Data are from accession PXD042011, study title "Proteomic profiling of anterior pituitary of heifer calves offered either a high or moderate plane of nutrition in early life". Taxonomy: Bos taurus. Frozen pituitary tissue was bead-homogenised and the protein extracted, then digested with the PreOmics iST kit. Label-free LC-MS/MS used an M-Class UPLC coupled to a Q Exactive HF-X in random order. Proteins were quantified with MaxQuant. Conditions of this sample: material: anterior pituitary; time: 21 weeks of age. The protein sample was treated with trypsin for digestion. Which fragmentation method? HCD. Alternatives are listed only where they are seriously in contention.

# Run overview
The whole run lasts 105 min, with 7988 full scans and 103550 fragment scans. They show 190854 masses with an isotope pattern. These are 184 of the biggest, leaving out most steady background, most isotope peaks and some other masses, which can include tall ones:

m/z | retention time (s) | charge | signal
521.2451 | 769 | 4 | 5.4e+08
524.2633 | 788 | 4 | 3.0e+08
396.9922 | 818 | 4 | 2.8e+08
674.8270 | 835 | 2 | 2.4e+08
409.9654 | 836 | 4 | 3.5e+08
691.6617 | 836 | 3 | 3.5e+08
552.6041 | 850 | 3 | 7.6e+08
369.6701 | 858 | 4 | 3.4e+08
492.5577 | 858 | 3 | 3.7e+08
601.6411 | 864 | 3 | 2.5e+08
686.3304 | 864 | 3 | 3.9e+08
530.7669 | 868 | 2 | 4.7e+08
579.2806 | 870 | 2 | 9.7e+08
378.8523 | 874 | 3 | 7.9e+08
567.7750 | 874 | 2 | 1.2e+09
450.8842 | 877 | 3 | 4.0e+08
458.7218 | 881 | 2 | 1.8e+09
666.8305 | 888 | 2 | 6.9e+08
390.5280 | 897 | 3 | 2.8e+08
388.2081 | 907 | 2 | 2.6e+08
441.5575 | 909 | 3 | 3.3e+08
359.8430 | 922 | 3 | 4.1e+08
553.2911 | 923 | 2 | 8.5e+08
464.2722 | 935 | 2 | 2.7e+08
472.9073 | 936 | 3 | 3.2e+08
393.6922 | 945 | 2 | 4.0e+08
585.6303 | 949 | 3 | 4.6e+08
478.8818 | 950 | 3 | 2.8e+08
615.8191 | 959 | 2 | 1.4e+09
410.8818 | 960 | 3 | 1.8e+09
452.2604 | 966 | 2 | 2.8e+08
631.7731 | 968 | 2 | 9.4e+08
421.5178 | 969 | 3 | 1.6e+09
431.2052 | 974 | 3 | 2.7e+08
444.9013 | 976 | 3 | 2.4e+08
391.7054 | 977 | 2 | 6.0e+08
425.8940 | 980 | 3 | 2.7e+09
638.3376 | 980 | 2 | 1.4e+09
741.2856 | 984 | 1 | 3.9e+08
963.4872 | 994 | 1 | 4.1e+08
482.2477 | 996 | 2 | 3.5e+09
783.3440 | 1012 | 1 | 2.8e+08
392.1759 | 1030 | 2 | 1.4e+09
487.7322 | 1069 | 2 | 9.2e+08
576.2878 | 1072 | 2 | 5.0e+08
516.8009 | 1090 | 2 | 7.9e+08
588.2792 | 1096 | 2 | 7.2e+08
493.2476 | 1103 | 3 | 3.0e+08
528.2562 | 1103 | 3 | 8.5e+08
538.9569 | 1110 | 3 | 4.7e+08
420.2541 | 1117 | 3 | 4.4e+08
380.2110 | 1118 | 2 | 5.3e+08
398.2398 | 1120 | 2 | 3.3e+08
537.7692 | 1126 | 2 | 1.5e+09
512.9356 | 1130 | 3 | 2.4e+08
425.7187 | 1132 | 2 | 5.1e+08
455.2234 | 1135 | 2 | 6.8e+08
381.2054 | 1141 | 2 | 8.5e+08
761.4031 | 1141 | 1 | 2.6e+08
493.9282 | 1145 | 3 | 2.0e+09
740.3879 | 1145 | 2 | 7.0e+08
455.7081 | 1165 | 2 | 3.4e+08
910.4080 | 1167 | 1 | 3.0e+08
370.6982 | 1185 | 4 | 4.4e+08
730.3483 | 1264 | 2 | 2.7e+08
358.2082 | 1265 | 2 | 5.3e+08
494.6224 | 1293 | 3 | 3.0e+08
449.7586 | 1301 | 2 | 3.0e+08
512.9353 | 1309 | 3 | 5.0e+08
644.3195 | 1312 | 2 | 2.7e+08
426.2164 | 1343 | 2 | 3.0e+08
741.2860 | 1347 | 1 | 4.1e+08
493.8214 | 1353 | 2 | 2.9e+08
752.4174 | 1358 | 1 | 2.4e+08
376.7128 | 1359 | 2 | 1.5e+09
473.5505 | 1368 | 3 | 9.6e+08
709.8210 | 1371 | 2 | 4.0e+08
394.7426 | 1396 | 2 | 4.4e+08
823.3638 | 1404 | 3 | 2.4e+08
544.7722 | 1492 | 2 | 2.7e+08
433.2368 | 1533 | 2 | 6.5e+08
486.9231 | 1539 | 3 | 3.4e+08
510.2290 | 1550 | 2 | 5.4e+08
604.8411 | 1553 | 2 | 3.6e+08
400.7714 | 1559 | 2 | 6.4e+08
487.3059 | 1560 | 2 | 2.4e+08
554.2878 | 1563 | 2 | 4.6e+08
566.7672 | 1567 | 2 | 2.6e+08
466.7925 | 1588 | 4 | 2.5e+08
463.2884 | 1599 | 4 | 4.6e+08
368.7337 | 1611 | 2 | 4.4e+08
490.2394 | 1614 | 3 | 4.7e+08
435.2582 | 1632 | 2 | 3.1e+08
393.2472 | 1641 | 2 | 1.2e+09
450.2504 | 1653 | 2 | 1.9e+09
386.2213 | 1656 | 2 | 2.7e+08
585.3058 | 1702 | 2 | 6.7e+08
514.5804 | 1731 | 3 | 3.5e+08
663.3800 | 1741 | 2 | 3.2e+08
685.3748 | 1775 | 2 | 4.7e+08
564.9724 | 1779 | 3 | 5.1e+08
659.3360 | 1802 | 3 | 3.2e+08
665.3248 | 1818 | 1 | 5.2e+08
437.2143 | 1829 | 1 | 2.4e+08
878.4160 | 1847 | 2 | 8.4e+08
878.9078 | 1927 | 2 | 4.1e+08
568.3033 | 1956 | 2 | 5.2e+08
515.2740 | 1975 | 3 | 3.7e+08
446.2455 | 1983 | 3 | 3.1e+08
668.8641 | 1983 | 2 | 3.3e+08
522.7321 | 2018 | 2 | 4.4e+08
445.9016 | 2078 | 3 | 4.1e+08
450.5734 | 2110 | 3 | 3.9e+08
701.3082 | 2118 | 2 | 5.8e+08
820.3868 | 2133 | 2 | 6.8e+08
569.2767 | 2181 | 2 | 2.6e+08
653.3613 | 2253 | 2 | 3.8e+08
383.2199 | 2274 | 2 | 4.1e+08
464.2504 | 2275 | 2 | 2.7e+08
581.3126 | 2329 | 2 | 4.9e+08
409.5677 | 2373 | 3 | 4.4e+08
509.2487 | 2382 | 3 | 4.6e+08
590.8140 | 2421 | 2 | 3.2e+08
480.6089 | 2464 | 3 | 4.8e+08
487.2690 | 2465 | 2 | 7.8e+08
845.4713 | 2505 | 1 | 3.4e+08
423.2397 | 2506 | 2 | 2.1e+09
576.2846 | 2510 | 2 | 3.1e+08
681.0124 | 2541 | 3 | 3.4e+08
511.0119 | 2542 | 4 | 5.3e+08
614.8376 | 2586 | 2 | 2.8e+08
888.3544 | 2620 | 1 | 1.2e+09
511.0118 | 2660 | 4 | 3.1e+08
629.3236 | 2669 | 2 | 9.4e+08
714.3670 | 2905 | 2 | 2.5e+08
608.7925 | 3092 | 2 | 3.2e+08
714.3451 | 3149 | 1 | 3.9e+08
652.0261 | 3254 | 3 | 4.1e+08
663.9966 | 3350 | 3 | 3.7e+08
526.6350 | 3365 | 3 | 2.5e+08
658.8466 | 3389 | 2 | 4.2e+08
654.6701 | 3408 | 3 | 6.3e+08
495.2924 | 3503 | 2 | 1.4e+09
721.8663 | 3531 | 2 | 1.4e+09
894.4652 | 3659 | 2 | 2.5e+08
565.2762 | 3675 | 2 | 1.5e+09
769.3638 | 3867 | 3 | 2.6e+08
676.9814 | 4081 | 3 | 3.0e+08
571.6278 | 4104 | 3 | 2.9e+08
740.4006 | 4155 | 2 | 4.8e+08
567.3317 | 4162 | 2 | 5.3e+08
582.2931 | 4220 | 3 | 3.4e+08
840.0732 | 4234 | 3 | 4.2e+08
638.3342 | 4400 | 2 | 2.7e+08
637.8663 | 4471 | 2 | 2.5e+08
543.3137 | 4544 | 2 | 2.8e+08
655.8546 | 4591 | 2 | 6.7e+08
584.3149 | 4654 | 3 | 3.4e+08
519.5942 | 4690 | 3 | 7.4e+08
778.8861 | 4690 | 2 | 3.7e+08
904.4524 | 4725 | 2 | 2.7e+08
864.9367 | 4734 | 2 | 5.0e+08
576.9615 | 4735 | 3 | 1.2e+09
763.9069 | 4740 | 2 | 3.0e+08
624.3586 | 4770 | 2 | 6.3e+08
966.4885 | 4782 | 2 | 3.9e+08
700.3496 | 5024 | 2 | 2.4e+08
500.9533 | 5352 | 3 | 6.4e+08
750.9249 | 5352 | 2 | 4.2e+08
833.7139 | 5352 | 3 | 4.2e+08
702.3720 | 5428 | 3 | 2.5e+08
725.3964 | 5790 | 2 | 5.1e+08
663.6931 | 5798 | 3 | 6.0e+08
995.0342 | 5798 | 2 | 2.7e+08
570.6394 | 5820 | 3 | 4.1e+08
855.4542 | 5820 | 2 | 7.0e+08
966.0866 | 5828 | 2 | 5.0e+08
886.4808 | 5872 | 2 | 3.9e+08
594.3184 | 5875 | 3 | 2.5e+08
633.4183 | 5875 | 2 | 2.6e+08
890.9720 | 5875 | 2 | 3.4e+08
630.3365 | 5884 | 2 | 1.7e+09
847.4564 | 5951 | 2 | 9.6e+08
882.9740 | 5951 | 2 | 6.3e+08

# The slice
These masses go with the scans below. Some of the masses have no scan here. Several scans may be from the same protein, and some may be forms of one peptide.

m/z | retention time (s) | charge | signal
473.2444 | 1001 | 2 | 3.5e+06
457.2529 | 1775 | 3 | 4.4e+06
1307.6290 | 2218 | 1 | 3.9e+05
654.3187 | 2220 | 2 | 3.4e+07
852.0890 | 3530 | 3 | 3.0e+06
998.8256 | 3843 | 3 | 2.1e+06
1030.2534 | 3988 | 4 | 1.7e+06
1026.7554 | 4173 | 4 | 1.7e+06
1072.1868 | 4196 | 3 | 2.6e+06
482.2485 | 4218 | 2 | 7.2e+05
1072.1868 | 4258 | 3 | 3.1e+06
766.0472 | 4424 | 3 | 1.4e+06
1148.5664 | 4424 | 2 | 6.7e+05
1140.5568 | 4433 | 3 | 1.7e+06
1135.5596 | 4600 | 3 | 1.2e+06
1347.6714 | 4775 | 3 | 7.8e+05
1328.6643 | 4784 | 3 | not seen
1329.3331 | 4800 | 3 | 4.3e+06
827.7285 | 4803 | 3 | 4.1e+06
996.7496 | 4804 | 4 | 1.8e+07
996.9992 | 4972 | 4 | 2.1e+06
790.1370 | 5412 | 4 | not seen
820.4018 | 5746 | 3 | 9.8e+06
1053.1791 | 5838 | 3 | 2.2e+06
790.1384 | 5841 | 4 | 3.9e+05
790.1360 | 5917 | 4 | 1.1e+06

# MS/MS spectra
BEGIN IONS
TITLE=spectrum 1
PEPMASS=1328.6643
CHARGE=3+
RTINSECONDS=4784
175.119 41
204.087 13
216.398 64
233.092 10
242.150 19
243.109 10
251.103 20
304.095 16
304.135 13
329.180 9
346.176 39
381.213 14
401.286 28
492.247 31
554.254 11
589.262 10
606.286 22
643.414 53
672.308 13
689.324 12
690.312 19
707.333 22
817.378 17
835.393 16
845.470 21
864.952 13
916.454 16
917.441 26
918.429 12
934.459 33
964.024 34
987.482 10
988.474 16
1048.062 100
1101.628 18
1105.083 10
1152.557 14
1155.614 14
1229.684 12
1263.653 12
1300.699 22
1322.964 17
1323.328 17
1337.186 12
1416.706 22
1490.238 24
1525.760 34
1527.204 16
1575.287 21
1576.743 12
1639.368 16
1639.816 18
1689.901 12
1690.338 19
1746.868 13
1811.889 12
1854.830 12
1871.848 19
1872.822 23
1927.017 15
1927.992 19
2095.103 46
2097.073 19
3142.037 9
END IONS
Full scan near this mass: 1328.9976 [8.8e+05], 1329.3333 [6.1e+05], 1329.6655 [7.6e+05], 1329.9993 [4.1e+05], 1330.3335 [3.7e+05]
Candidate sequences:
- YSIQNTQVAFC(+57.02)FSETIPAPTGKNEAQQKSDLELLR (prob. 0.99)
Protein: Somatotropin (GH1, P01246)
What each peak is:
  175.119 y1
  401.286 y3
  643.414 y5
  845.470 y7
  1101.628 y9
  1229.684 y10
  1300.699 y11
  864.952 y15^2+
  1927.017 y17
  964.024 y17^2+
  2095.103 y19
  1048.062 y19^2+
  1416.706 y25^2+
  1490.238 y26^2+
  1525.760 y27^2+
  1575.287 y28^2+
  1746.868 y31^2+
  251.103 b2
  492.247 b4
  606.286 b5
  707.333 b6
  835.393 b7
  934.459 b8
  1152.557 b10
  233.092 b2-18
  346.176 b3-18
  589.262 b5-17
  689.324 b6-18
  690.312 b6-17
  817.378 b7-18
  916.454 b8-18
  917.441 b8-17
  987.482 b9-18
  988.474 b9-17
  1871.848 b16-18
  1872.822 b16-17
  1322.964 parent-17^3+
  242.150 int. IQ
  243.109 int. QN
  329.180 int. SIQ

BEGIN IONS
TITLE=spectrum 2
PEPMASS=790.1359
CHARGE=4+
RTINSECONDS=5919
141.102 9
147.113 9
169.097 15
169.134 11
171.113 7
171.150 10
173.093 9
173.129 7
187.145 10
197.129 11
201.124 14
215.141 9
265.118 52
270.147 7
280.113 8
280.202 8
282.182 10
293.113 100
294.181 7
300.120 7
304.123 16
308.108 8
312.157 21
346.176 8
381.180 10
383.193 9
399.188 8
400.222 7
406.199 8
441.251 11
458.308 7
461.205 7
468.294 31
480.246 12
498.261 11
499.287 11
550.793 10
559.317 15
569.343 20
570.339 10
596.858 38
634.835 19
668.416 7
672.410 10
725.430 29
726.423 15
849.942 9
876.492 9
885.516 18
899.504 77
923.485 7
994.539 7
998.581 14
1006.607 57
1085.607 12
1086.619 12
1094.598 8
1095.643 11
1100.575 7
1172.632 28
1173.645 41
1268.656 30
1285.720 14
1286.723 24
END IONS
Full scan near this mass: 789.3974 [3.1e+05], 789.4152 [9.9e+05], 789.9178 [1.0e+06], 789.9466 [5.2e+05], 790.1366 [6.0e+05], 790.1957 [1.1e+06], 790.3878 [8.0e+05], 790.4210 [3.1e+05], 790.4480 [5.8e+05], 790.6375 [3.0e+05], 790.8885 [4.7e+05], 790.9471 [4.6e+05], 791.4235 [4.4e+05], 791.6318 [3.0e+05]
Relative to scan 1, this peptide measures about 826.46 Da lighter. Shifted by that mass, divided by the ion's charge: that scan's y17 to 1100.575 (y10 here), y17^2+ to 550.793 (y10^2+ here), y19 to 1268.656 (y12 here), y19^2+ to 634.835 (y12^2+ here).
Candidate sequences:
- YSIQNTQVAFC(+57.02)FSETIPAPTGKNEAQQK (prob. 0.60)
- none of these (prob. 0.40)
Protein: Somatotropin (GH1, P01246), if the peptide is right
What each peak is:
  147.113 y1
  1100.575 y10
  550.793 y10^2+
  1268.656 y12
  634.835 y12^2+
  849.942 y16^2+
  923.485 y17^2+
  346.176 b3-18
Probably co-isolated: YEISSVPTFLFFK, charge 2, m/z 789.42; its peaks: b2 293.113, y2 294.181, b3 406.199, y3 441.251, y7 899.504, y8 998.581, y9 1085.607, y11 1285.720

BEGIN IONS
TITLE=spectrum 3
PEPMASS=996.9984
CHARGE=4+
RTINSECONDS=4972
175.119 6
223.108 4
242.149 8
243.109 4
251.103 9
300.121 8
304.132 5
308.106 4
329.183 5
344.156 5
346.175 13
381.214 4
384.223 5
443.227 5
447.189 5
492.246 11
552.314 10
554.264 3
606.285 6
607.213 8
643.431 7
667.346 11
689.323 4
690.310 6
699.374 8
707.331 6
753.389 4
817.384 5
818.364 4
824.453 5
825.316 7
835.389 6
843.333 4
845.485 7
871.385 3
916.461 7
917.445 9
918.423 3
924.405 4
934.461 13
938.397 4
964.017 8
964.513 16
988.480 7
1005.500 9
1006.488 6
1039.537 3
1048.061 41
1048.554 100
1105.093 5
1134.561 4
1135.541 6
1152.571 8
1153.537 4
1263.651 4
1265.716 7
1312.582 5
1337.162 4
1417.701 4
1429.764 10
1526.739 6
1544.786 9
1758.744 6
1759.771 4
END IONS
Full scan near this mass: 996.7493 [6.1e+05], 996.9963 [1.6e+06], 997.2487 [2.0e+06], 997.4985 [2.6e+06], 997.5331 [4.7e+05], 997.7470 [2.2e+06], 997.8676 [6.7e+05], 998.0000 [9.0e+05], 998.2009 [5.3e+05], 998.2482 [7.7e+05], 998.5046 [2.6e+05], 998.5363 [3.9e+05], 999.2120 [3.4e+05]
Relative to scan 1, this peptide measures about 0.99 Da heavier. Recurring here: that scan's b4, b5, b6, b7, b8, b10, y1 and y7. Shifted by that mass, divided by the ion's charge: that scan's y17^2+ to 964.513, y19^2+ to 1048.554.
Candidate sequences:
- YSIQNTQVAFC(+57.02)FSETIPAPTGKN(+0.98)EAQQKSDLELLR (prob. 0.90)
Protein: Somatotropin (GH1, P01246)
What each peak is:
  175.119 y1
  845.485 y7
  1429.764 y12
  1544.786 y13
  964.513 y17^2+
  1048.554 y19^2+
  699.374 y19^3+
  1105.093 y20^2+
  1263.651 y23^2+
  251.103 b2
  492.246 b4
  606.285 b5
  707.331 b6
  835.389 b7
  934.461 b8
  1005.500 b9
  1152.571 b10
  1312.582 b11
  1039.537 y19-18^2+
  346.175 b3-18
  689.323 b6-18
  690.310 b6-17
  817.384 b7-18
  818.364 b7-17
  916.461 b8-18
  917.445 b8-17
  988.480 b9-17
  1134.561 b10-18
  1135.541 b10-17
  1759.771 b15-17
  223.108 a2
  242.149 int. IQ
  243.109 int. QN
  308.106 int. FC(+57.02)
  329.183 int. SIQ
  344.156 int. QNT
  384.223 int. PTGK
  443.227 int. SIQN
  552.314 int. PAPTGK

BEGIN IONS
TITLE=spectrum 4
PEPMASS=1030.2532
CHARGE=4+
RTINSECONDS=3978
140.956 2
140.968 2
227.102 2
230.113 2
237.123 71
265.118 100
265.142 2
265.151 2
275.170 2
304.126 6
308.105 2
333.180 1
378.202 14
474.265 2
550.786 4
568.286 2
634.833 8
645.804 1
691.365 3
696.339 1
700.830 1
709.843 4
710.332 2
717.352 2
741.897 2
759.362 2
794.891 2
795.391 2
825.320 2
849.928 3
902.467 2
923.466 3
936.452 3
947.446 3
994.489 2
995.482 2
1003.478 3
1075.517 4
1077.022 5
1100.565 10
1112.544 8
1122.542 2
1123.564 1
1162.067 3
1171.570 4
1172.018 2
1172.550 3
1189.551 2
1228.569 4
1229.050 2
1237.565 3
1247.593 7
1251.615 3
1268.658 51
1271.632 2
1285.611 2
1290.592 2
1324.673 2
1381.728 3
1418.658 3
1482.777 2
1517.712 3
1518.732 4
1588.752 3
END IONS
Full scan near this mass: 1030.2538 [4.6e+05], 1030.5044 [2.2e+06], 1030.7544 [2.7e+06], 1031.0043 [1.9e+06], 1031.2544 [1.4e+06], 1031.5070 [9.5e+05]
Candidate sequences:
- TYIP(+15.99)EGQRYSIQNTQVAFC(+57.02)FSETIPAPTGKNEAQQK (prob. 0.60)
- none of these (prob. 0.40)
Protein: Somatotropin (GH1, P01246), if the peptide is right
What each peak is:
  275.170 y2
  474.265 y4
  717.352 y6
  902.467 y8
  1100.565 y10
  550.786 y10^2+
  1268.658 y12
  634.833 y12^2+
  1381.728 y13
  691.365 y13^2+
  1482.777 y14
  741.897 y14^2+
  849.928 y16^2+
  923.466 y17^2+
  1003.478 y18^2+
  1077.022 y19^2+
  1112.544 y20^2+
  1162.067 y21^2+
  1247.593 y33^3+
  265.118 b2
  378.202 b3
  1324.673 b11
  1172.550 b31^3+
  1251.615 y12-17
  994.489 y18-18^2+
  237.123 a2
  230.113 int. TQ
  308.105 int. FC(+57.02)

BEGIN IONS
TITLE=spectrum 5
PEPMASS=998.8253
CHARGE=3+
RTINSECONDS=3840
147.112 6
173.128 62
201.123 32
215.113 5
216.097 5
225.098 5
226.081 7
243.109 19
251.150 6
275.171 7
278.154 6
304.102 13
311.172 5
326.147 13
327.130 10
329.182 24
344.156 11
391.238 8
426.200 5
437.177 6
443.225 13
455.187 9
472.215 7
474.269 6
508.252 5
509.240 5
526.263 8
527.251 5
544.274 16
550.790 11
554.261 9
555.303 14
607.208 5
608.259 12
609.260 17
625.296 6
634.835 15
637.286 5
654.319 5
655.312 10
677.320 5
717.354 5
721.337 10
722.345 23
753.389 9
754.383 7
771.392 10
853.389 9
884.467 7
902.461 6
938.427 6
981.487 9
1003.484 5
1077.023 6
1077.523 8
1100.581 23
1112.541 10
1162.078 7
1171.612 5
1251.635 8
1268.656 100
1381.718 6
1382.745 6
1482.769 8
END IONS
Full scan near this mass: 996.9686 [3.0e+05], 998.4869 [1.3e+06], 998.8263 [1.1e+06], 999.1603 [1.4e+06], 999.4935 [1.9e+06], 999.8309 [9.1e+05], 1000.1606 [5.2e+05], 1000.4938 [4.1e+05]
Candidate sequences:
- SIQNTQVAFC(+57.02)FSETIPAPTGKNEAQQK (prob. 0.99)
Protein: Somatotropin (GH1, P01246)
What each peak is:
  147.112 y1
  275.171 y2
  474.269 y4
  717.354 y6
  902.461 y8
  1100.581 y10
  550.790 y10^2+
  1171.612 y11
  1268.656 y12
  634.835 y12^2+
  1482.769 y14
  1003.484 y18^2+
  1077.023 y19^2+
  1112.541 y20^2+
  1162.078 y21^2+
  201.123 b2
  329.182 b3
  443.225 b4
  544.274 b5
  771.392 b7
  884.467 y8-18
  1251.635 y12-17
  311.172 b3-18
  426.200 b4-17
  526.263 b5-18
  527.251 b5-17
  654.319 b6-18
  655.312 b6-17
  753.389 b7-18
  754.383 b7-17
  173.128 a2
  215.113 int. QN-28
  216.097 int. NT
  243.109 int. QN
  326.147 int. QNT-18
  344.156 int. QNT
  472.215 int. QNTQ
  1077.523 y19^2+ iso1

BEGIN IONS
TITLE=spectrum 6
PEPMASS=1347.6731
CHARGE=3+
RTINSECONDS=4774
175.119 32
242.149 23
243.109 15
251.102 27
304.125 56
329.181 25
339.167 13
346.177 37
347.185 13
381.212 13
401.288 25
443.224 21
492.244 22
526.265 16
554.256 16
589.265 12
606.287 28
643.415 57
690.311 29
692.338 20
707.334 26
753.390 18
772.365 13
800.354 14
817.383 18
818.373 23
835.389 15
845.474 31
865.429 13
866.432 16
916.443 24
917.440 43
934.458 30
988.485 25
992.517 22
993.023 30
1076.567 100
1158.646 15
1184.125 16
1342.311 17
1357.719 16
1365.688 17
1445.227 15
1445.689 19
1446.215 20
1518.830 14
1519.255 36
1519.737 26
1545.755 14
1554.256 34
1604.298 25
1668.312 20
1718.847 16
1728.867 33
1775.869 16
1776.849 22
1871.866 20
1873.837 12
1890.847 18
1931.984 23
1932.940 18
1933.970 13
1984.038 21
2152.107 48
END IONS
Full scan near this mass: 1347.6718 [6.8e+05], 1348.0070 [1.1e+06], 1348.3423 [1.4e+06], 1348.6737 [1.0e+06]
Candidate sequences:
- YSIQNTQVAFC(+57.02)FSETIPAPTGKNEAQQK(+57.02)SDLELLR (prob. 0.40)
- none of these (prob. 0.60)
Protein: Somatotropin (GH1, P01246), if the peptide is right
What each peak is:
  175.119 y1
  401.288 y3
  643.415 y5
  845.474 y7
  1158.646 y9
  1357.719 y11
  1984.038 y17
  992.517 y17^2+
  2152.107 y19
  1076.567 y19^2+
  1445.227 y25^2+
  1554.256 y27^2+
  251.102 b2
  492.244 b4
  606.287 b5
  707.334 b6
  835.389 b7
  934.458 b8
  1933.970 b34^2+
  1545.755 y27-17^2+
  346.177 b3-18
  589.265 b5-17
  690.311 b6-17
  817.383 b7-18
  818.373 b7-17
  916.443 b8-18
  917.440 b8-17
  988.485 b9-17
  1871.866 b16-18
  242.149 int. IQ
  243.109 int. QN
  329.181 int. SIQ
  443.224 int. SIQN
  993.023 y17^2+ iso1

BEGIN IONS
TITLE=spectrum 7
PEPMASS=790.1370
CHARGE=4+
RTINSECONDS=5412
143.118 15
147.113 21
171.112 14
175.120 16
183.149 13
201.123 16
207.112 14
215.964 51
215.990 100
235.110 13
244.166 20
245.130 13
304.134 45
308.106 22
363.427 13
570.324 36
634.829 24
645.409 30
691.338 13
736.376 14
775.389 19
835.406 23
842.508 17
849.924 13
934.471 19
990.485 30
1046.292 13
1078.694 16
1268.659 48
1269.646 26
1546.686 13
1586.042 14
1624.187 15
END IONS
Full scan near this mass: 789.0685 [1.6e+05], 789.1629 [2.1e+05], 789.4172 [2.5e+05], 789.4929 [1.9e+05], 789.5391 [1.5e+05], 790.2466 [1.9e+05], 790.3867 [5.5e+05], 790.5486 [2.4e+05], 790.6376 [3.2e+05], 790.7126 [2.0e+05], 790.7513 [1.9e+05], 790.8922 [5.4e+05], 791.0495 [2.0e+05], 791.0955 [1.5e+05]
Compared with scan 5, the neutral mass is about 163.06 Da heavier. Shared peaks include scan 5's y1, y12 and y12^2+. Shifted by that mass: that scan's b7 to 934.471 (b8 here).
Candidate sequences:
- YSIQNTQVAFC(+57.02)FSETIPAPTGKNEAQQK (prob. 0.60)
- none of these (prob. 0.40)
Protein: Somatotropin (GH1, P01246), if the peptide is right
What each peak is:
  147.113 y1
  1268.659 y12
  634.829 y12^2+
  849.924 y16^2+
  835.406 b7
  934.471 b8
  1546.686 b13

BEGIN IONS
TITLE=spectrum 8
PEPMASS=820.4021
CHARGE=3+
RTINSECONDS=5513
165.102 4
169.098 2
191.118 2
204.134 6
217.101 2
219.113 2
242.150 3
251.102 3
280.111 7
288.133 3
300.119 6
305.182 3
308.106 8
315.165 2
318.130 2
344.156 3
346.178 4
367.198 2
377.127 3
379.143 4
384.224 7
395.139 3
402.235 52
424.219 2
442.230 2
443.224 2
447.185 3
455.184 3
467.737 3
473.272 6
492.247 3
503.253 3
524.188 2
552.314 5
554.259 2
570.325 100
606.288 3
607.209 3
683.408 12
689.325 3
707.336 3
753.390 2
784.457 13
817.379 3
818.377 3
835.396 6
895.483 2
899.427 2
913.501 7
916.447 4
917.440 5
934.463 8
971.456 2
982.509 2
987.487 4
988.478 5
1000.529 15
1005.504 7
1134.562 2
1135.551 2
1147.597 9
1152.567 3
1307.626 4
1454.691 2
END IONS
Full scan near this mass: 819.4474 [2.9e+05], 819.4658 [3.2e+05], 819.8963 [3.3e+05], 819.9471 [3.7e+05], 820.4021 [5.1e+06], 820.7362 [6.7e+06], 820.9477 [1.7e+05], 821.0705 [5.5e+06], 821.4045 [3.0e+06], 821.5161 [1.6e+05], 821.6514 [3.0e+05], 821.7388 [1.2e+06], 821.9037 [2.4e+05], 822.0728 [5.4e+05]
Relative to scan 1, this peptide measures about 1524.79 Da lighter. Shared peaks include that scan's b2, b4, b5, b6, b7, b8 and b10. Shifted by that mass: that scan's y17 to 402.235 (y4 here), y19 to 570.325 (y6 here).
Candidate sequences:
- YSIQNTQVAFC(+57.02)FSETIPAPTGK (prob. 0.99)
Protein: Somatotropin (GH1, P01246)
What each peak is:
  204.134 y2
  305.182 y3
  402.235 y4
  473.272 y5
  570.325 y6
  683.408 y7
  784.457 y8
  913.501 y9
  1000.529 y10
  1147.597 y11
  1307.626 y12
  1454.691 y13
  251.102 b2
  492.247 b4
  606.288 b5
  707.336 b6
  835.396 b7
  934.463 b8
  1005.504 b9
  1152.567 b10
  384.224 y4-18
  552.314 y6-18
  895.483 y9-18
  346.178 b3-18
  689.325 b6-18
  817.379 b7-18
  916.447 b8-18
  917.440 b8-17
  987.487 b9-18
  988.478 b9-17
  1134.562 b10-18
  1135.551 b10-17
  169.098 int. PA
  191.118 int. AF-28
  219.113 int. AF
  242.150 int. IQ
  280.111 int. FC(+57.02)-28
  300.119 int. SET-18
  308.106 int. FC(+57.02)
  318.130 int. SET
  344.156 int. QNT
  367.198 int. PAPT
  377.127 int. C(+57.02)FS-18
  379.143 int. AFC(+57.02)
  395.139 int. C(+57.02)FS
  424.219 int. PAPTG
  443.224 int. SIQN

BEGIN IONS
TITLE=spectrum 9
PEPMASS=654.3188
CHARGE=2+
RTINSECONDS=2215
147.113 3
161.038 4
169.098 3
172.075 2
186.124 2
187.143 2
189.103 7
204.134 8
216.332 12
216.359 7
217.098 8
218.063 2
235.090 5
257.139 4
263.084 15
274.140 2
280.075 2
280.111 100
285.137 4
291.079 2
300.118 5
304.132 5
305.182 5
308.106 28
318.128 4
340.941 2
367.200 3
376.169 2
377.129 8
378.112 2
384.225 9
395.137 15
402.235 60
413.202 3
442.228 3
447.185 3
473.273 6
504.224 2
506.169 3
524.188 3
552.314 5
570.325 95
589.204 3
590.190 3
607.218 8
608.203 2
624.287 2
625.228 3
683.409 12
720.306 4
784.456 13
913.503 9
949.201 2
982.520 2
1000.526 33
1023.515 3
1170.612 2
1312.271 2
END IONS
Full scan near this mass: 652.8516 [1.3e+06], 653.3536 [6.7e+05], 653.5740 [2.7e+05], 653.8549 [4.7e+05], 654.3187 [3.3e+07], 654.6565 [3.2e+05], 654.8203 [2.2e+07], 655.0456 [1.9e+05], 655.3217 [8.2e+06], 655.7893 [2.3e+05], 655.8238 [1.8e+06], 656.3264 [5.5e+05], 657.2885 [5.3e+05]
Relative to scan 8, the neutral mass is about 1151.56 Da lighter. The peaks in common include that scan's y3, y4, y5, y6, y7, y8, y9 and y10.
Candidate sequences:
- C(+57.02)FSETIPAPTGK (prob. 0.99)
Protein: Somatotropin (GH1, P01246)
What each peak is:
  147.113 y1
  204.134 y2
  305.182 y3
  402.235 y4
  473.273 y5
  570.325 y6
  683.409 y7
  784.456 y8
  913.503 y9
  1000.526 y10
  308.106 b2
  395.137 b3
  625.228 b5
  186.124 y2-18
  384.225 y4-18
  552.314 y6-18
  982.520 y10-18
  377.129 b3-18
  506.169 b4-18
  607.218 b5-18
  720.306 b6-18
  280.111 a2
  169.098 int. PA
  300.118 int. SET-18
  318.128 int. SET
  367.200 int. PAPT

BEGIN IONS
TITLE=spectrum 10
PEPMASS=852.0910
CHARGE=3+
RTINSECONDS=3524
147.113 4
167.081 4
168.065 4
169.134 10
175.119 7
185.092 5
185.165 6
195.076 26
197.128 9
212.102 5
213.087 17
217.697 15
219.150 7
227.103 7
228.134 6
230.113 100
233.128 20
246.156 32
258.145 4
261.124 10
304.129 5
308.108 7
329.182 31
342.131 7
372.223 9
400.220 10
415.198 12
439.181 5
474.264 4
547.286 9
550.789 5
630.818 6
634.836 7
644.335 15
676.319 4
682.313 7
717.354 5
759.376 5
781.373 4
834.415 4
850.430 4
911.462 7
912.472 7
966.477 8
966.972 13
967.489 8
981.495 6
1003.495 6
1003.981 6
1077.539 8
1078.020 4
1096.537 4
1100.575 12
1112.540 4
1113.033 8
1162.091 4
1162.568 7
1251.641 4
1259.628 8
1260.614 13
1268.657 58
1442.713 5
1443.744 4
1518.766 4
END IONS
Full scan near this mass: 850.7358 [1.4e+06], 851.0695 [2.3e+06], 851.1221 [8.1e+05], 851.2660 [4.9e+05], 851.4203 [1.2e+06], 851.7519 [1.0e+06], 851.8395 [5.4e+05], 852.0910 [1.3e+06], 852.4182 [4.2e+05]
Candidate sequences:
- TQVAFC(+57.02)FSETIPAPTGKNEAQQK picked at isotope +2 (prob. 0.90)
Protein: Somatotropin (GH1, P01246)
What each peak is:
  147.113 y1
  474.264 y4
  717.354 y6
  1100.575 y10
  550.789 y10^2+
  1268.657 y12
  634.836 y12^2+
  1003.495 y18^2+
  1112.540 y20^2+
  1162.091 y21^2+
  230.113 b2
  329.182 b3
  400.220 b4
  547.286 b5
  258.145 y2-17
  1251.641 y12-17
  212.102 b2-18
  213.087 b2-17
  966.477 b18-18^2+
  966.972 b18-17^2+
  372.223 a4
  228.134 int. QV
  308.108 int. FC(+57.02)
  1113.033 y20^2+ iso1

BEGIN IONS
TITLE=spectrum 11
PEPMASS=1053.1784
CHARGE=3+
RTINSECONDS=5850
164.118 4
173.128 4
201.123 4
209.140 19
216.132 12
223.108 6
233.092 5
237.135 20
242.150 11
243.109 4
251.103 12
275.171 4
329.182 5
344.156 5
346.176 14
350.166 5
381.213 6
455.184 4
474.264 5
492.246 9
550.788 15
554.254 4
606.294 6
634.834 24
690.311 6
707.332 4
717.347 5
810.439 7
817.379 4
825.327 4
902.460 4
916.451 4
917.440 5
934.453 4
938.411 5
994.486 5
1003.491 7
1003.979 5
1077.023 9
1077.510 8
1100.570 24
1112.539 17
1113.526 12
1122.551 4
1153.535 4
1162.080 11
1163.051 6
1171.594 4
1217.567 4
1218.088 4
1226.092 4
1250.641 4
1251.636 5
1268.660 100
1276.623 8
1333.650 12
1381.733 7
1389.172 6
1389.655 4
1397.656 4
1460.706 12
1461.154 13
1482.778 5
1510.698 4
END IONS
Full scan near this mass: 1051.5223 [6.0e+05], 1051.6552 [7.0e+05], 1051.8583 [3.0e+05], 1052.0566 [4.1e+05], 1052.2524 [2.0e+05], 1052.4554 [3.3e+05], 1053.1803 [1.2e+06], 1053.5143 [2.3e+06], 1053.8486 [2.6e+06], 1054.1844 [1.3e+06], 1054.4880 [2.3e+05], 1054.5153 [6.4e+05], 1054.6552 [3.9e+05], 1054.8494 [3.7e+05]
Relative to scan 5, this peptide measures about 163.06 Da heavier. The peaks in common include that scan's y11, y12, y12^2+, y14, y18^2+, y19^2+, y20^2+ and y21^2+. Moved by the same mass: that scan's b3 to 492.246 (b4 here), b4 to 606.294 (b5 here), b5 to 707.332 (b6 here), b7 to 934.453 (b8 here).
Candidate sequences:
- YSIQNTQVAFC(+57.02)FSETIPAPTGKNEAQQK (prob. 0.99)
Protein: Somatotropin (GH1, P01246)
What each peak is:
  275.171 y2
  474.264 y4
  717.347 y6
  902.460 y8
  1100.570 y10
  550.788 y10^2+
  1171.594 y11
  1268.660 y12
  634.834 y12^2+
  1381.733 y13
  1482.778 y14
  1003.491 y18^2+
  1077.023 y19^2+
  1112.539 y20^2+
  1162.080 y21^2+
  1226.092 y22^2+
  1276.623 y23^2+
  1333.650 y24^2+
  1397.656 y25^2+
  251.103 b2
  492.246 b4
  606.294 b5
  707.332 b6
  934.453 b8
  1250.641 y12-18
  1251.636 y12-17
  994.486 y18-18^2+
  1217.567 y22-17^2+
  1389.172 y25-17^2+
  233.092 b2-18
  346.176 b3-18
  690.311 b6-17
  817.379 b7-18
  916.451 b8-18
  917.440 b8-17
  223.108 a2
  173.128 int. SI-28
  201.123 int. SI
  242.150 int. IQ
  243.109 int. QN
  329.182 int. SIQ
  344.156 int. QNT

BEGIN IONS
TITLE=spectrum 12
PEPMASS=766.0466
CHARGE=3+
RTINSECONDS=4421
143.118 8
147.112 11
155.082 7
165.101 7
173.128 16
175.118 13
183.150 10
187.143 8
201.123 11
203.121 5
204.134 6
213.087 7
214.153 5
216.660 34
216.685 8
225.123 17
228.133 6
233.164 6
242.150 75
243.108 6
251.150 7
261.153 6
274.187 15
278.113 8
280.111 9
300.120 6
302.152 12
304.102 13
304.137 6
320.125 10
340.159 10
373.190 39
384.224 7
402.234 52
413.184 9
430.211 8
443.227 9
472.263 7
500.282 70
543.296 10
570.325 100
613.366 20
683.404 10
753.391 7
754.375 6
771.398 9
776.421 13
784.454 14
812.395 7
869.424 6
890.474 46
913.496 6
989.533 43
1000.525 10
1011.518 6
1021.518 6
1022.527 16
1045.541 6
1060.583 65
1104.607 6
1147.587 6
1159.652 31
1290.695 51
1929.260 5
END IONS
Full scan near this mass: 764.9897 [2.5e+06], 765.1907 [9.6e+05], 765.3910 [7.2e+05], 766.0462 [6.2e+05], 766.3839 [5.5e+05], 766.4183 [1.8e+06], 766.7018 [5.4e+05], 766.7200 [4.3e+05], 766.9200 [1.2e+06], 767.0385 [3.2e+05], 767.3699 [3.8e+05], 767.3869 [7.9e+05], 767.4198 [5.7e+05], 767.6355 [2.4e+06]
Relative to scan 8, this peptide measures about 163.07 Da lighter. Recurring here: that scan's y2, y4, y6, y7, y8, y9, y10 and y11. Shifted by that mass: that scan's b5 to 443.227 (b4 here), b8 to 771.398 (b7 here).
Candidate sequences:
- SIQNTQVAFC(+57.02)FSETIPAPTGK (prob. 0.99)
Protein: Somatotropin (GH1, P01246)
What each peak is:
  147.112 y1
  204.134 y2
  402.234 y4
  570.325 y6
  683.404 y7
  784.454 y8
  913.496 y9
  1000.525 y10
  1147.587 y11
  201.123 b2
  443.227 b4
  771.398 b7
  384.224 y4-18
  228.133 y5-18^2+
  753.391 b7-18
  754.375 b7-17
  173.128 a2

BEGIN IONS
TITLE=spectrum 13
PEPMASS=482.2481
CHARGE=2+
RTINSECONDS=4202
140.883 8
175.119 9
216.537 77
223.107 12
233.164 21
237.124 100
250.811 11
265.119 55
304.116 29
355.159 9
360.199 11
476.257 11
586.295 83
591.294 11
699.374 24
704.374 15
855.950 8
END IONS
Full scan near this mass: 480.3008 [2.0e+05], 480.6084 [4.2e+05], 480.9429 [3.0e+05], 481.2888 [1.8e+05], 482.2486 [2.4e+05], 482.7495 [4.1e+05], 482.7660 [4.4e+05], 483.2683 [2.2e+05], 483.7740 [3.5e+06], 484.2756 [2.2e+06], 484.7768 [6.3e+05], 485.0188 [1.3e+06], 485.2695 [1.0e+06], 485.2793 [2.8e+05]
Candidate sequences:
- TYIPEGQR (prob. 0.98)
Protein: Somatotropin (GH1, P01246)
What each peak is:
  175.119 y1
  360.199 y3
  586.295 y5
  699.374 y6
  265.119 b2
  237.124 a2

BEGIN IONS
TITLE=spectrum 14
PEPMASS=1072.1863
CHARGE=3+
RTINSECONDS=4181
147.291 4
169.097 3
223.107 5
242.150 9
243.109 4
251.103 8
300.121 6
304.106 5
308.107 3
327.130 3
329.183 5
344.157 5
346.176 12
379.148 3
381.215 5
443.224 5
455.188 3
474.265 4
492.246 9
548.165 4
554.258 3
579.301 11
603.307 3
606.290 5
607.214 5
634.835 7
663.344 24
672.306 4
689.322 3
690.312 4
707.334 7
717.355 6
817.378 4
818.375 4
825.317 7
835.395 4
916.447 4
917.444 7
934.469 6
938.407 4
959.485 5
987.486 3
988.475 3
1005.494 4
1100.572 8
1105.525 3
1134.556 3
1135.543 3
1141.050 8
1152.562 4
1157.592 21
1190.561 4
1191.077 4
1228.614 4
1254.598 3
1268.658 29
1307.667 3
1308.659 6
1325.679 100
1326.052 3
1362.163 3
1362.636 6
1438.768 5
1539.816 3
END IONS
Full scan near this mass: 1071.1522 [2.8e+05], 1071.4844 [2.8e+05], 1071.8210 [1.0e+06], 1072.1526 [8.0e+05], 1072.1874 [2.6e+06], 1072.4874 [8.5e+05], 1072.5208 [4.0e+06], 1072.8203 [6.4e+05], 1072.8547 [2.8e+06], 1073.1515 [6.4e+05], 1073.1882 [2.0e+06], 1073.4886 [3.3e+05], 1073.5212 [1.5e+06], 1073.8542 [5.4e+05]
Relative to scan 11, the neutral mass is about 57.02 Da heavier. Shared peaks include scan 11's b2, b4, b5, b6, b8, y4 and y6. Shifted by that mass, divided by the ion's charge: that scan's y8 to 959.485, y10 to 1157.592, y10^2+ to 579.301, y11 to 1228.614, y12 to 1325.679.
Candidate sequences:
- YSIQNTQVAFC(+57.02)FSETIPAPTGK(+57.02)NEAQQK (prob. 0.75)
- none of these (prob. 0.25)
Protein: Somatotropin (GH1, P01246), if the peptide is right
What each peak is:
  474.265 y4
  603.307 y5
  717.355 y6
  959.485 y8
  1157.592 y10
  579.301 y10^2+
  1228.614 y11
  1325.679 y12
  663.344 y12^2+
  1438.768 y13
  1539.816 y14
  1105.525 y19^2+
  1141.050 y20^2+
  1190.561 y21^2+
  1254.598 y22^2+
  1362.163 y24^2+
  251.103 b2
  492.246 b4
  606.290 b5
  707.334 b6
  835.395 b7
  934.469 b8
  1005.494 b9
  1152.562 b10
  443.224 y7-17^2+
  1307.667 y12-18
  1308.659 y12-17
  346.176 b3-18
  689.322 b6-18
  690.312 b6-17
  817.378 b7-18
  818.375 b7-17
  916.447 b8-18
  917.444 b8-17
  987.486 b9-18
  988.475 b9-17
  1134.556 b10-18
  1135.543 b10-17
  1362.636 b24-17^2+
  223.107 a2
  169.097 int. PA
  242.150 int. IQ
  243.109 int. QN
  308.107 int. FC(+57.02)
  329.183 int. SIQ
  344.157 int. QNT

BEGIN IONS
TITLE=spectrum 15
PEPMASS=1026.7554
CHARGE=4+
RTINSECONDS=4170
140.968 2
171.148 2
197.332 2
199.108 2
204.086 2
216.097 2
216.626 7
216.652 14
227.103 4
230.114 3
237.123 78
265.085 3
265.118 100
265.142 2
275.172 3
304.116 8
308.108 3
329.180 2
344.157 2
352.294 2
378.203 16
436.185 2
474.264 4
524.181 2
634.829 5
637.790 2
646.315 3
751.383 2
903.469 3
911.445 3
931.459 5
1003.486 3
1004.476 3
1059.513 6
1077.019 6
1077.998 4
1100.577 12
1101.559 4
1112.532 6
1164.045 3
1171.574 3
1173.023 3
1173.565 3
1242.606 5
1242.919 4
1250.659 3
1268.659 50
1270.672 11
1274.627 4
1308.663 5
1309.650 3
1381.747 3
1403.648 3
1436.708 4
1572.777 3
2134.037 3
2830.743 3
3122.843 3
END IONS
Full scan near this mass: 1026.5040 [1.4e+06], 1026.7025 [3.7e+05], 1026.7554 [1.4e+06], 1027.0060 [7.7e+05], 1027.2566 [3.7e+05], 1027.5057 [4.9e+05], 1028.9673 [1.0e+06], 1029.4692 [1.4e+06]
Candidate sequences:
- TYIPEGQRYSIQNTQVAFC(+57.02)FSETIPAPTGKNEAQQK picked at isotope +2 (prob. 0.85)
- none of these (prob. 0.15)
Protein: Somatotropin (GH1, P01246)
What each peak is:
  275.172 y2
  474.264 y4
  1100.577 y10
  1268.659 y12
  634.829 y12^2+
  1381.747 y13
  1003.486 y18^2+
  1077.019 y19^2+
  1112.532 y20^2+
  265.118 b2
  378.203 b3
  1308.663 b11
  1436.708 b12
  1250.659 y12-18
  646.315 b11-17^2+
  931.459 b16-17^2+
  237.123 a2
  199.108 int. PT
  216.097 int. NT
  227.103 int. PE
  230.114 int. TQ
  308.108 int. FC(+57.02)
  329.180 int. SIQ
  344.157 int. QNT
  524.181 int. C(+57.02)FSE

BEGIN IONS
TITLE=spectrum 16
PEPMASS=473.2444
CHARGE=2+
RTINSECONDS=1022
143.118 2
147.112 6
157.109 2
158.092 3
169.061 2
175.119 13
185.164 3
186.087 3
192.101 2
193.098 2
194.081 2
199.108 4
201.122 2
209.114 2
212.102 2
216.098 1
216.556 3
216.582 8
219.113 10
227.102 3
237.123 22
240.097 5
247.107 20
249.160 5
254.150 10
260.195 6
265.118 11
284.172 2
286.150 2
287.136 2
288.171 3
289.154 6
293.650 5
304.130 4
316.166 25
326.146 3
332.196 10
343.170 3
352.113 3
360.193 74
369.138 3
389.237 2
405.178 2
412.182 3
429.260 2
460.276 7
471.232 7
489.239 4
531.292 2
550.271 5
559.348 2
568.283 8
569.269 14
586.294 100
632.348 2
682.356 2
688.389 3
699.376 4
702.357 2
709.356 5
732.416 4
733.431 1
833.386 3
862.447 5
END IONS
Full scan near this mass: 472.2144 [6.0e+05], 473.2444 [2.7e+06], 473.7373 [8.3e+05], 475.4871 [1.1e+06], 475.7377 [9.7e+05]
Against scan 13, the neutral mass is about 18.01 Da lighter. The peaks in common include that scan's y1 and y6. Moved by the same mass: scan 13's b2 to 247.107.
Candidate sequences:
- T(-18.01)YIPEGQR (prob. 0.90)
Protein: Somatotropin (GH1, P01246)
What each peak is:
  175.119 y1
  489.239 y4
  293.650 y5^2+
  699.376 y6
  862.447 y7
  247.107 b2
  360.193 b3
  586.294 b5
  157.109 y1-18
  158.092 y1-17
  286.150 y2-17
  343.170 y3-17
  471.232 y4-18
  569.269 y5-17
  682.356 y6-17
  568.283 b5-18
  219.113 a2
  332.196 a3
  186.087 int. GQ
  199.108 int. PE-28
  227.102 int. PE
  412.182 int. PEGQ

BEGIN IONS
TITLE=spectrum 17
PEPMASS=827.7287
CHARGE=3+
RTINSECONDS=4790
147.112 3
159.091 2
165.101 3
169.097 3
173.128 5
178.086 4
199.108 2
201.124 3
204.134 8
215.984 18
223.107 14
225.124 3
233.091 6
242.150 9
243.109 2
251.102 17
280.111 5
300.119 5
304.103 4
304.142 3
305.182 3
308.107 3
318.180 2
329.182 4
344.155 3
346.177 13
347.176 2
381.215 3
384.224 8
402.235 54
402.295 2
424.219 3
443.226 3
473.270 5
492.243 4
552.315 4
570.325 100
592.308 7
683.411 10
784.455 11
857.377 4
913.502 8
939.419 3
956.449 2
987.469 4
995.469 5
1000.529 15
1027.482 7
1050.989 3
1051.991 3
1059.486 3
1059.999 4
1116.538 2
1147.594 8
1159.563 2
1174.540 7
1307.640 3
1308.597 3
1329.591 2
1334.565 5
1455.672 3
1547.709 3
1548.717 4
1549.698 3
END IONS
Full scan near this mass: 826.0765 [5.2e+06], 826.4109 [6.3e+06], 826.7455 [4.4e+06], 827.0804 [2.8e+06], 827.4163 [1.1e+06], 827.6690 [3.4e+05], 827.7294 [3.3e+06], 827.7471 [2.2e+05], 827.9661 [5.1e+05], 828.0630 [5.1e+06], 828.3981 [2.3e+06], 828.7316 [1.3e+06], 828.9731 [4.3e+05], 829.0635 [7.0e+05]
Candidate sequences: unknown

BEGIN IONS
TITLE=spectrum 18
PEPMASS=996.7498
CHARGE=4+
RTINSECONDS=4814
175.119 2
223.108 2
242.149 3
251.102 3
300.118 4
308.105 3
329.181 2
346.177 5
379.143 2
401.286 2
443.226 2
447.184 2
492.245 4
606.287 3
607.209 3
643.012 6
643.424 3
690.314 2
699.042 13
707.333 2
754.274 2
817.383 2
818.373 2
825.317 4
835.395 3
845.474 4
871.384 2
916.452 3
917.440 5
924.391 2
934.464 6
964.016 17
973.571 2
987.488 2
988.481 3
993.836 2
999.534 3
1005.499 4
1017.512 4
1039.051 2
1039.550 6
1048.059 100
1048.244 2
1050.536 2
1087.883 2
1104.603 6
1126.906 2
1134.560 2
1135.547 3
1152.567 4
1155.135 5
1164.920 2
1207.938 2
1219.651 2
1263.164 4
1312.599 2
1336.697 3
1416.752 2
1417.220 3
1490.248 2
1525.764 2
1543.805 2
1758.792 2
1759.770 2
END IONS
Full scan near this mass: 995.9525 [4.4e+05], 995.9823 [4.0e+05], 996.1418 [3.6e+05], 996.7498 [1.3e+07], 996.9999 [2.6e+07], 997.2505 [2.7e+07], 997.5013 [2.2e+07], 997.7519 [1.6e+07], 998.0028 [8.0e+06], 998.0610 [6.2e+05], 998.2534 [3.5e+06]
Same neutral mass as scan 1, at another charge. The peaks in common include scan 1's b10, y1, y3, y7, y17^2+, y19^2+, y26^2+ and y27^2+.
Candidate sequences:
- YSIQNTQVAFC(+57.02)FSETIPAPTGKNEAQQKSDLELLR (prob. 0.99)
Protein: Somatotropin (GH1, P01246)
What each peak is:
  175.119 y1
  401.286 y3
  845.474 y7
  973.571 y8
  1543.805 y13
  964.016 y17^2+
  643.012 y17^3+
  999.534 y18^2+
  1048.059 y19^2+
  699.042 y19^3+
  1104.603 y20^2+
  1155.135 y21^2+
  1219.651 y22^2+
  1263.164 y23^2+
  1336.697 y24^2+
  1490.248 y26^2+
  993.836 y26^3+
  1525.764 y27^2+
  1017.512 y27^3+
  1050.536 y28^3+
  1126.906 y30^3+
  1164.920 y31^3+
  251.102 b2
  492.245 b4
  606.287 b5
  707.333 b6
  835.395 b7
  934.464 b8
  1005.499 b9
  1152.567 b10
  1312.599 b11
  1039.051 y19-18^2+
  1039.550 y19-17^2+
  346.177 b3-18
  690.314 b6-17
  817.383 b7-18
  818.373 b7-17
  916.452 b8-18
  917.440 b8-17
  987.488 b9-18
  988.481 b9-17
  1134.560 b10-18
  1135.547 b10-17
  1758.792 b15-18
  1759.770 b15-17
  223.108 a2
  242.149 int. IQ
  308.105 int. FC(+57.02)
  329.181 int. SIQ
  379.143 int. AFC(+57.02)
  443.226 int. SIQN

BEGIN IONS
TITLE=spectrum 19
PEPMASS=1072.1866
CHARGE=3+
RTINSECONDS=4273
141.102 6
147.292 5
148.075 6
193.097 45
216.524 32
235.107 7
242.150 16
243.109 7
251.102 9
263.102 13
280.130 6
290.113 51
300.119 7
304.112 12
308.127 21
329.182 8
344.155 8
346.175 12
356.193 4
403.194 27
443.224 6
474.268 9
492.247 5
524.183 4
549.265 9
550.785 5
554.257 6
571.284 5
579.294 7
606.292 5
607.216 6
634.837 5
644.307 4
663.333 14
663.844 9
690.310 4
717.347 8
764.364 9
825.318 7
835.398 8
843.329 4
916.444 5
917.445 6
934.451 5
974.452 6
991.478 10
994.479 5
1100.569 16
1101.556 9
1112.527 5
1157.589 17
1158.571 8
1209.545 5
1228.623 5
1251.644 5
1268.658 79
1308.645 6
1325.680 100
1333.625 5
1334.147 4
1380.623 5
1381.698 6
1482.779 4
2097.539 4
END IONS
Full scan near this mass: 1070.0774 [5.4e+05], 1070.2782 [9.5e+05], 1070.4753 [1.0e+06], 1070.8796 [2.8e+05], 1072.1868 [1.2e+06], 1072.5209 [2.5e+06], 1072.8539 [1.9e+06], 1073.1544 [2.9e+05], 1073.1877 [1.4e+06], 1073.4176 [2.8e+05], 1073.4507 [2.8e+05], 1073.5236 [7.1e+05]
Candidate sequences:
- (+57.02)-YSIQNTQVAFC(+57.02)FSETIPAPTGKNEAQQK (prob. 0.20)
- YSIQNTQVAFC(+57.02)FSETIPAPTGK(+57.02)NEAQQK (prob. 0.15)
- none of these (prob. 0.65)
Positional isomers that this scan does not fully resolve.
Protein: Somatotropin (GH1, P01246), if the peptide is right
What each peak is, assuming the first:
  474.268 y4
  717.347 y6
  1100.569 y10
  550.785 y10^2+
  1268.658 y12
  634.837 y12^2+
  1482.779 y14
  1112.527 y20^2+
  1333.625 y24^2+
  308.127 b2
  549.265 b4
  764.364 b6
  991.478 b8
  443.224 y8-17^2+
  1251.644 y12-17
  994.479 y18-18^2+
  290.113 b2-18
  403.194 b3-18
  974.452 b8-17
  193.097 a1
  280.130 a2
  235.107 int. FS
  242.150 int. IQ
  243.109 int. QN
  329.182 int. SIQ
  344.155 int. QNT
  356.193 int. IQN
  524.183 int. C(+57.02)FSE

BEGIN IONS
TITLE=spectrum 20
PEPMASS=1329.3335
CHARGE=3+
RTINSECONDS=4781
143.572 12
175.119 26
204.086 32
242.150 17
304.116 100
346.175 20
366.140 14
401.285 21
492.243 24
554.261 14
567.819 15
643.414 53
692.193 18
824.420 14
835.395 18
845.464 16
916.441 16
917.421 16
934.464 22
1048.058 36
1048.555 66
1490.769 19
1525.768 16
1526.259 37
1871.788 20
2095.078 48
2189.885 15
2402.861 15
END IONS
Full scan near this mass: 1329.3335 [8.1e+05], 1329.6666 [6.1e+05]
Candidate sequences:
- YSIQNTQVAFC(+57.02)FSETIPAPTGKNEAQQKSDLELLR picked at isotope +2 (prob. 0.60)
- none of these (prob. 0.40)
Protein: Somatotropin (GH1, P01246), if the peptide is right
What each peak is:
  175.119 y1
  401.285 y3
  643.414 y5
  845.464 y7
  2095.078 y19
  1048.058 y19^2+
  1525.768 y27^2+
  492.243 b4
  835.395 b7
  934.464 b8
  346.175 b3-18
  916.441 b8-18
  917.421 b8-17
  242.150 int. IQ
  1048.555 y19^2+ iso1
  1526.259 y27^2+ iso1

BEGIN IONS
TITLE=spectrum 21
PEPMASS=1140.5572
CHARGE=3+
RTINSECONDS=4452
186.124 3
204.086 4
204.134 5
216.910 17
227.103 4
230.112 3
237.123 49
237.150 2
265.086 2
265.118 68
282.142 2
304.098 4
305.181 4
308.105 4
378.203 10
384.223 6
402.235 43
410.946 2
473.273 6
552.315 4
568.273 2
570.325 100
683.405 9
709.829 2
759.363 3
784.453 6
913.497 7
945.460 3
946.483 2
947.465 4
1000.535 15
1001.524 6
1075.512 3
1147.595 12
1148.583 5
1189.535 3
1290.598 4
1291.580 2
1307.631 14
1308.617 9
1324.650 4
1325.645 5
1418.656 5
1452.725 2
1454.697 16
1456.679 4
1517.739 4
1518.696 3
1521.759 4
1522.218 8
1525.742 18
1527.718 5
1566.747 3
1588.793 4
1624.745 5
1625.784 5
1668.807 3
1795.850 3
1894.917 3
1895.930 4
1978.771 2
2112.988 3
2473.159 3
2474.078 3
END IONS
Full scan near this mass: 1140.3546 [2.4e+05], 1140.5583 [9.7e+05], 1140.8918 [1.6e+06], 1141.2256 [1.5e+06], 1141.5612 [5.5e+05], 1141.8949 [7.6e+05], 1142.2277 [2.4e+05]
Relative to scan 8, this peptide measures about 960.47 Da heavier. Shared peaks include that scan's y6, y7, y8, y9, y10, y11, y12 and y13. Moved by the same mass: scan 8's b4 to 1452.725 (b12 here), b5 to 1566.747 (b13 here), b7 to 1795.850 (b15 here), b8 to 1894.917 (b16 here).
Candidate sequences:
- TYIP(+15.99)EGQRYSIQNTQVAFC(+57.02)FSETIPAPTGK (prob. 0.65)
- none of these (prob. 0.35)
Protein: Somatotropin (GH1, P01246), if the peptide is right
What each peak is:
  204.134 y2
  305.181 y3
  402.235 y4
  473.273 y5
  570.325 y6
  683.405 y7
  784.453 y8
  913.497 y9
  1000.535 y10
  1147.595 y11
  1307.631 y12
  1454.697 y13
  1525.742 y14
  1148.583 y21^2+
  1521.759 y27^2+
  265.118 b2
  378.203 b3
  1324.650 b11
  1452.725 b12
  1566.747 b13
  1795.850 b15
  1894.917 b16
  186.124 y2-18
  384.223 y4-18
  552.315 y6-18
  1290.598 y12-17
  1456.679 y26-17^2+
  237.123 a2
  230.112 int. TQ
  308.105 int. FC(+57.02)
  1325.645 b11 iso1
  1895.930 b16 iso1

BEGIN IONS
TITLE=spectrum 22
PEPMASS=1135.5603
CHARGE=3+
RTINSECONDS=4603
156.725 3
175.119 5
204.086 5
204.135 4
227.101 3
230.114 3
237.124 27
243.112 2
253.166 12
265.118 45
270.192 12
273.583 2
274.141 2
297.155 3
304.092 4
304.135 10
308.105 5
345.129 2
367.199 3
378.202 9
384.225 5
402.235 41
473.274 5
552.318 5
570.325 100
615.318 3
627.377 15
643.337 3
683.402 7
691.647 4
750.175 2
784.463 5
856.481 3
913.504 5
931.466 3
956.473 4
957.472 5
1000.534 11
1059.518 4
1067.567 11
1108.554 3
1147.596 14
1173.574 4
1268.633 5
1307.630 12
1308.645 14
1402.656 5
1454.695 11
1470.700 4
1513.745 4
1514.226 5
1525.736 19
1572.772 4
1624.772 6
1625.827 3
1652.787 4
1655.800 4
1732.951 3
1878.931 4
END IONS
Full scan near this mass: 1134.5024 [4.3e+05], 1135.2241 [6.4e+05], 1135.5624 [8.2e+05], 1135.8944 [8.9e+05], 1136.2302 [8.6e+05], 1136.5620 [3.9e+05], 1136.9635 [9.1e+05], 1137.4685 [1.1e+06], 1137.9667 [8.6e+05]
Candidate sequences:
- TYIPEGQRYSIQNTQVAFC(+57.02)FSETIPAPTGK picked at isotope +1 (prob. 0.98)
Protein: Somatotropin (GH1, P01246)
What each peak is:
  204.135 y2
  402.235 y4
  473.274 y5
  570.325 y6
  683.402 y7
  784.463 y8
  913.504 y9
  1000.534 y10
  1147.596 y11
  1307.630 y12
  1454.695 y13
  1525.736 y14
  1513.745 y27^2+
  265.118 b2
  378.202 b3
  1108.554 b9
  1308.645 b11
  1878.931 b16
  384.225 y4-18
  552.318 y6-18
  931.466 b16-17^2+
  237.124 a2
  227.101 int. PE
  230.114 int. TQ
  308.105 int. FC(+57.02)
  367.199 int. PAPT

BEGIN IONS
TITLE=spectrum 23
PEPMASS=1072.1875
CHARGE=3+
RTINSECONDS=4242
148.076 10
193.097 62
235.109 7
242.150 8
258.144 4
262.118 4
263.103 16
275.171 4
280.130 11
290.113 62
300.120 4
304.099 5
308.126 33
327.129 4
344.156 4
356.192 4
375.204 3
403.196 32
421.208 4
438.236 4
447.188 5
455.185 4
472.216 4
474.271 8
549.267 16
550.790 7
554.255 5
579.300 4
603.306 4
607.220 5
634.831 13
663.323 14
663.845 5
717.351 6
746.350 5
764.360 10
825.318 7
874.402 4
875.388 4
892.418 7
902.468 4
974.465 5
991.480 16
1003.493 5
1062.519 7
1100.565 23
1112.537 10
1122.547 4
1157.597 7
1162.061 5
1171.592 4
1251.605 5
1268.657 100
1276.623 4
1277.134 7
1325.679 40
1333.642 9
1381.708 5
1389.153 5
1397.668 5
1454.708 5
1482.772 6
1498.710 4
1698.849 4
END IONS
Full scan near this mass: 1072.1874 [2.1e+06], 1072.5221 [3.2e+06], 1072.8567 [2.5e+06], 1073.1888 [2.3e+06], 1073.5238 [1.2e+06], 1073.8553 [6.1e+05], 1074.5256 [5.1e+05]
Relative to scan 11, this peptide measures about 57.03 Da heavier. The peaks in common include that scan's y12^2+, y14, y18^2+, y20^2+, y21^2+, y23^2+, y24^2+ and y25^2+. Shifted by that mass: scan 11's b2 to 308.126, b4 to 549.267, b6 to 764.360, b8 to 991.480.
Candidate sequences:
- (+57.02)-YSIQNTQVAFC(+57.02)FSETIPAPTGKNEAQQK (prob. 0.75)
- none of these (prob. 0.25)
Protein: Somatotropin (GH1, P01246), if the peptide is right
What each peak is:
  275.171 y2
  474.271 y4
  603.306 y5
  717.351 y6
  902.468 y8
  1100.565 y10
  550.790 y10^2+
  1171.592 y11
  1268.657 y12
  634.831 y12^2+
  1482.772 y14
  1698.849 y16
  1003.493 y18^2+
  1112.537 y20^2+
  1162.061 y21^2+
  1276.623 y23^2+
  1333.642 y24^2+
  1397.668 y25^2+
  308.126 b2
  421.208 b3
  549.267 b4
  764.360 b6
  892.418 b7
  991.480 b8
  1062.519 b9
  258.144 y2-17
  1389.153 y25-17^2+
  290.113 b2-18
  403.196 b3-18
  746.350 b6-18
  874.402 b7-18
  875.388 b7-17
  974.465 b8-17
  193.097 a1
  280.130 a2
  235.109 int. FS
  242.150 int. IQ
  344.156 int. QNT
  356.192 int. IQN
  472.216 int. QNTQ
  1277.134 y23^2+ iso1

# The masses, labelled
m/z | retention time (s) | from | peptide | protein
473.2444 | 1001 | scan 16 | T(-18.01)YIPEGQR | GH1
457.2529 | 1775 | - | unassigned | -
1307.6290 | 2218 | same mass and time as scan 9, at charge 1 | C(+57.02)FSETIPAPTGK | GH1
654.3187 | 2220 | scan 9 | C(+57.02)FSETIPAPTGK | GH1
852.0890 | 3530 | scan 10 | TQVAFC(+57.02)FSETIPAPTGKNEAQQK picked at isotope +2 | GH1
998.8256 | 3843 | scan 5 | SIQNTQVAFC(+57.02)FSETIPAPTGKNEAQQK | GH1
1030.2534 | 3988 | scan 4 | TYIP(+15.99)EGQRYSIQNTQVAFC(+57.02)FSETIPAPTGKNEAQQK (uncertain) | GH1, if the peptide is right
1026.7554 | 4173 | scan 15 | TYIPEGQRYSIQNTQVAFC(+57.02)FSETIPAPTGKNEAQQK picked at isotope +2 | GH1
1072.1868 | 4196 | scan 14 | YSIQNTQVAFC(+57.02)FSETIPAPTGK(+57.02)NEAQQK (uncertain) | GH1, if the peptide is right
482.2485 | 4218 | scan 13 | TYIPEGQR | GH1
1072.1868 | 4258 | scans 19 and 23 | (+57.02)-YSIQNTQVAFC(+57.02)FSETIPAPTGKNEAQQK (uncertain) | GH1, if the peptide is right
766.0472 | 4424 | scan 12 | SIQNTQVAFC(+57.02)FSETIPAPTGK | GH1
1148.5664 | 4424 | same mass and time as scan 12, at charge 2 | SIQNTQVAFC(+57.02)FSETIPAPTGK | GH1
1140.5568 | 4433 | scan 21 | TYIP(+15.99)EGQRYSIQNTQVAFC(+57.02)FSETIPAPTGK (uncertain) | GH1, if the peptide is right
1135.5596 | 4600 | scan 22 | TYIPEGQRYSIQNTQVAFC(+57.02)FSETIPAPTGK picked at isotope +1 | GH1
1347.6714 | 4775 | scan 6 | YSIQNTQVAFC(+57.02)FSETIPAPTGKNEAQQK(+57.02)SDLELLR (only a guess) | GH1, if the peptide is right
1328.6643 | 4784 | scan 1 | YSIQNTQVAFC(+57.02)FSETIPAPTGKNEAQQKSDLELLR | GH1
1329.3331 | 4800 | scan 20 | YSIQNTQVAFC(+57.02)FSETIPAPTGKNEAQQKSDLELLR picked at isotope +2 (uncertain) | GH1, if the peptide is right
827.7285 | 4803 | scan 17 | unassigned | -
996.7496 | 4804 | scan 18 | YSIQNTQVAFC(+57.02)FSETIPAPTGKNEAQQKSDLELLR | GH1
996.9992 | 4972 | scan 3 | YSIQNTQVAFC(+57.02)FSETIPAPTGKN(+0.98)EAQQKSDLELLR | GH1
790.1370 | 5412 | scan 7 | YSIQNTQVAFC(+57.02)FSETIPAPTGKNEAQQK (uncertain) | GH1, if the peptide is right
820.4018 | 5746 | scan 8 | YSIQNTQVAFC(+57.02)FSETIPAPTGK | GH1
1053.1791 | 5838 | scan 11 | YSIQNTQVAFC(+57.02)FSETIPAPTGKNEAQQK | GH1
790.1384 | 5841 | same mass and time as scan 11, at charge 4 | YSIQNTQVAFC(+57.02)FSETIPAPTGKNEAQQK | GH1
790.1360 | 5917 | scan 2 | YSIQNTQVAFC(+57.02)FSETIPAPTGKNEAQQK (uncertain) | GH1, if the peptide is right

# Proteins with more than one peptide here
- Scans 1, 3, 5, 8, 9, 10, 11, 12, 13, 15, 16, 18 and 22: 10 peptides of Somatotropin (GH1, P01246). These scans cover residues 61-103 of its 217 residues. Scans 2, 4, 6, 7, 14, 19, 20, 21 and 23 may belong here too.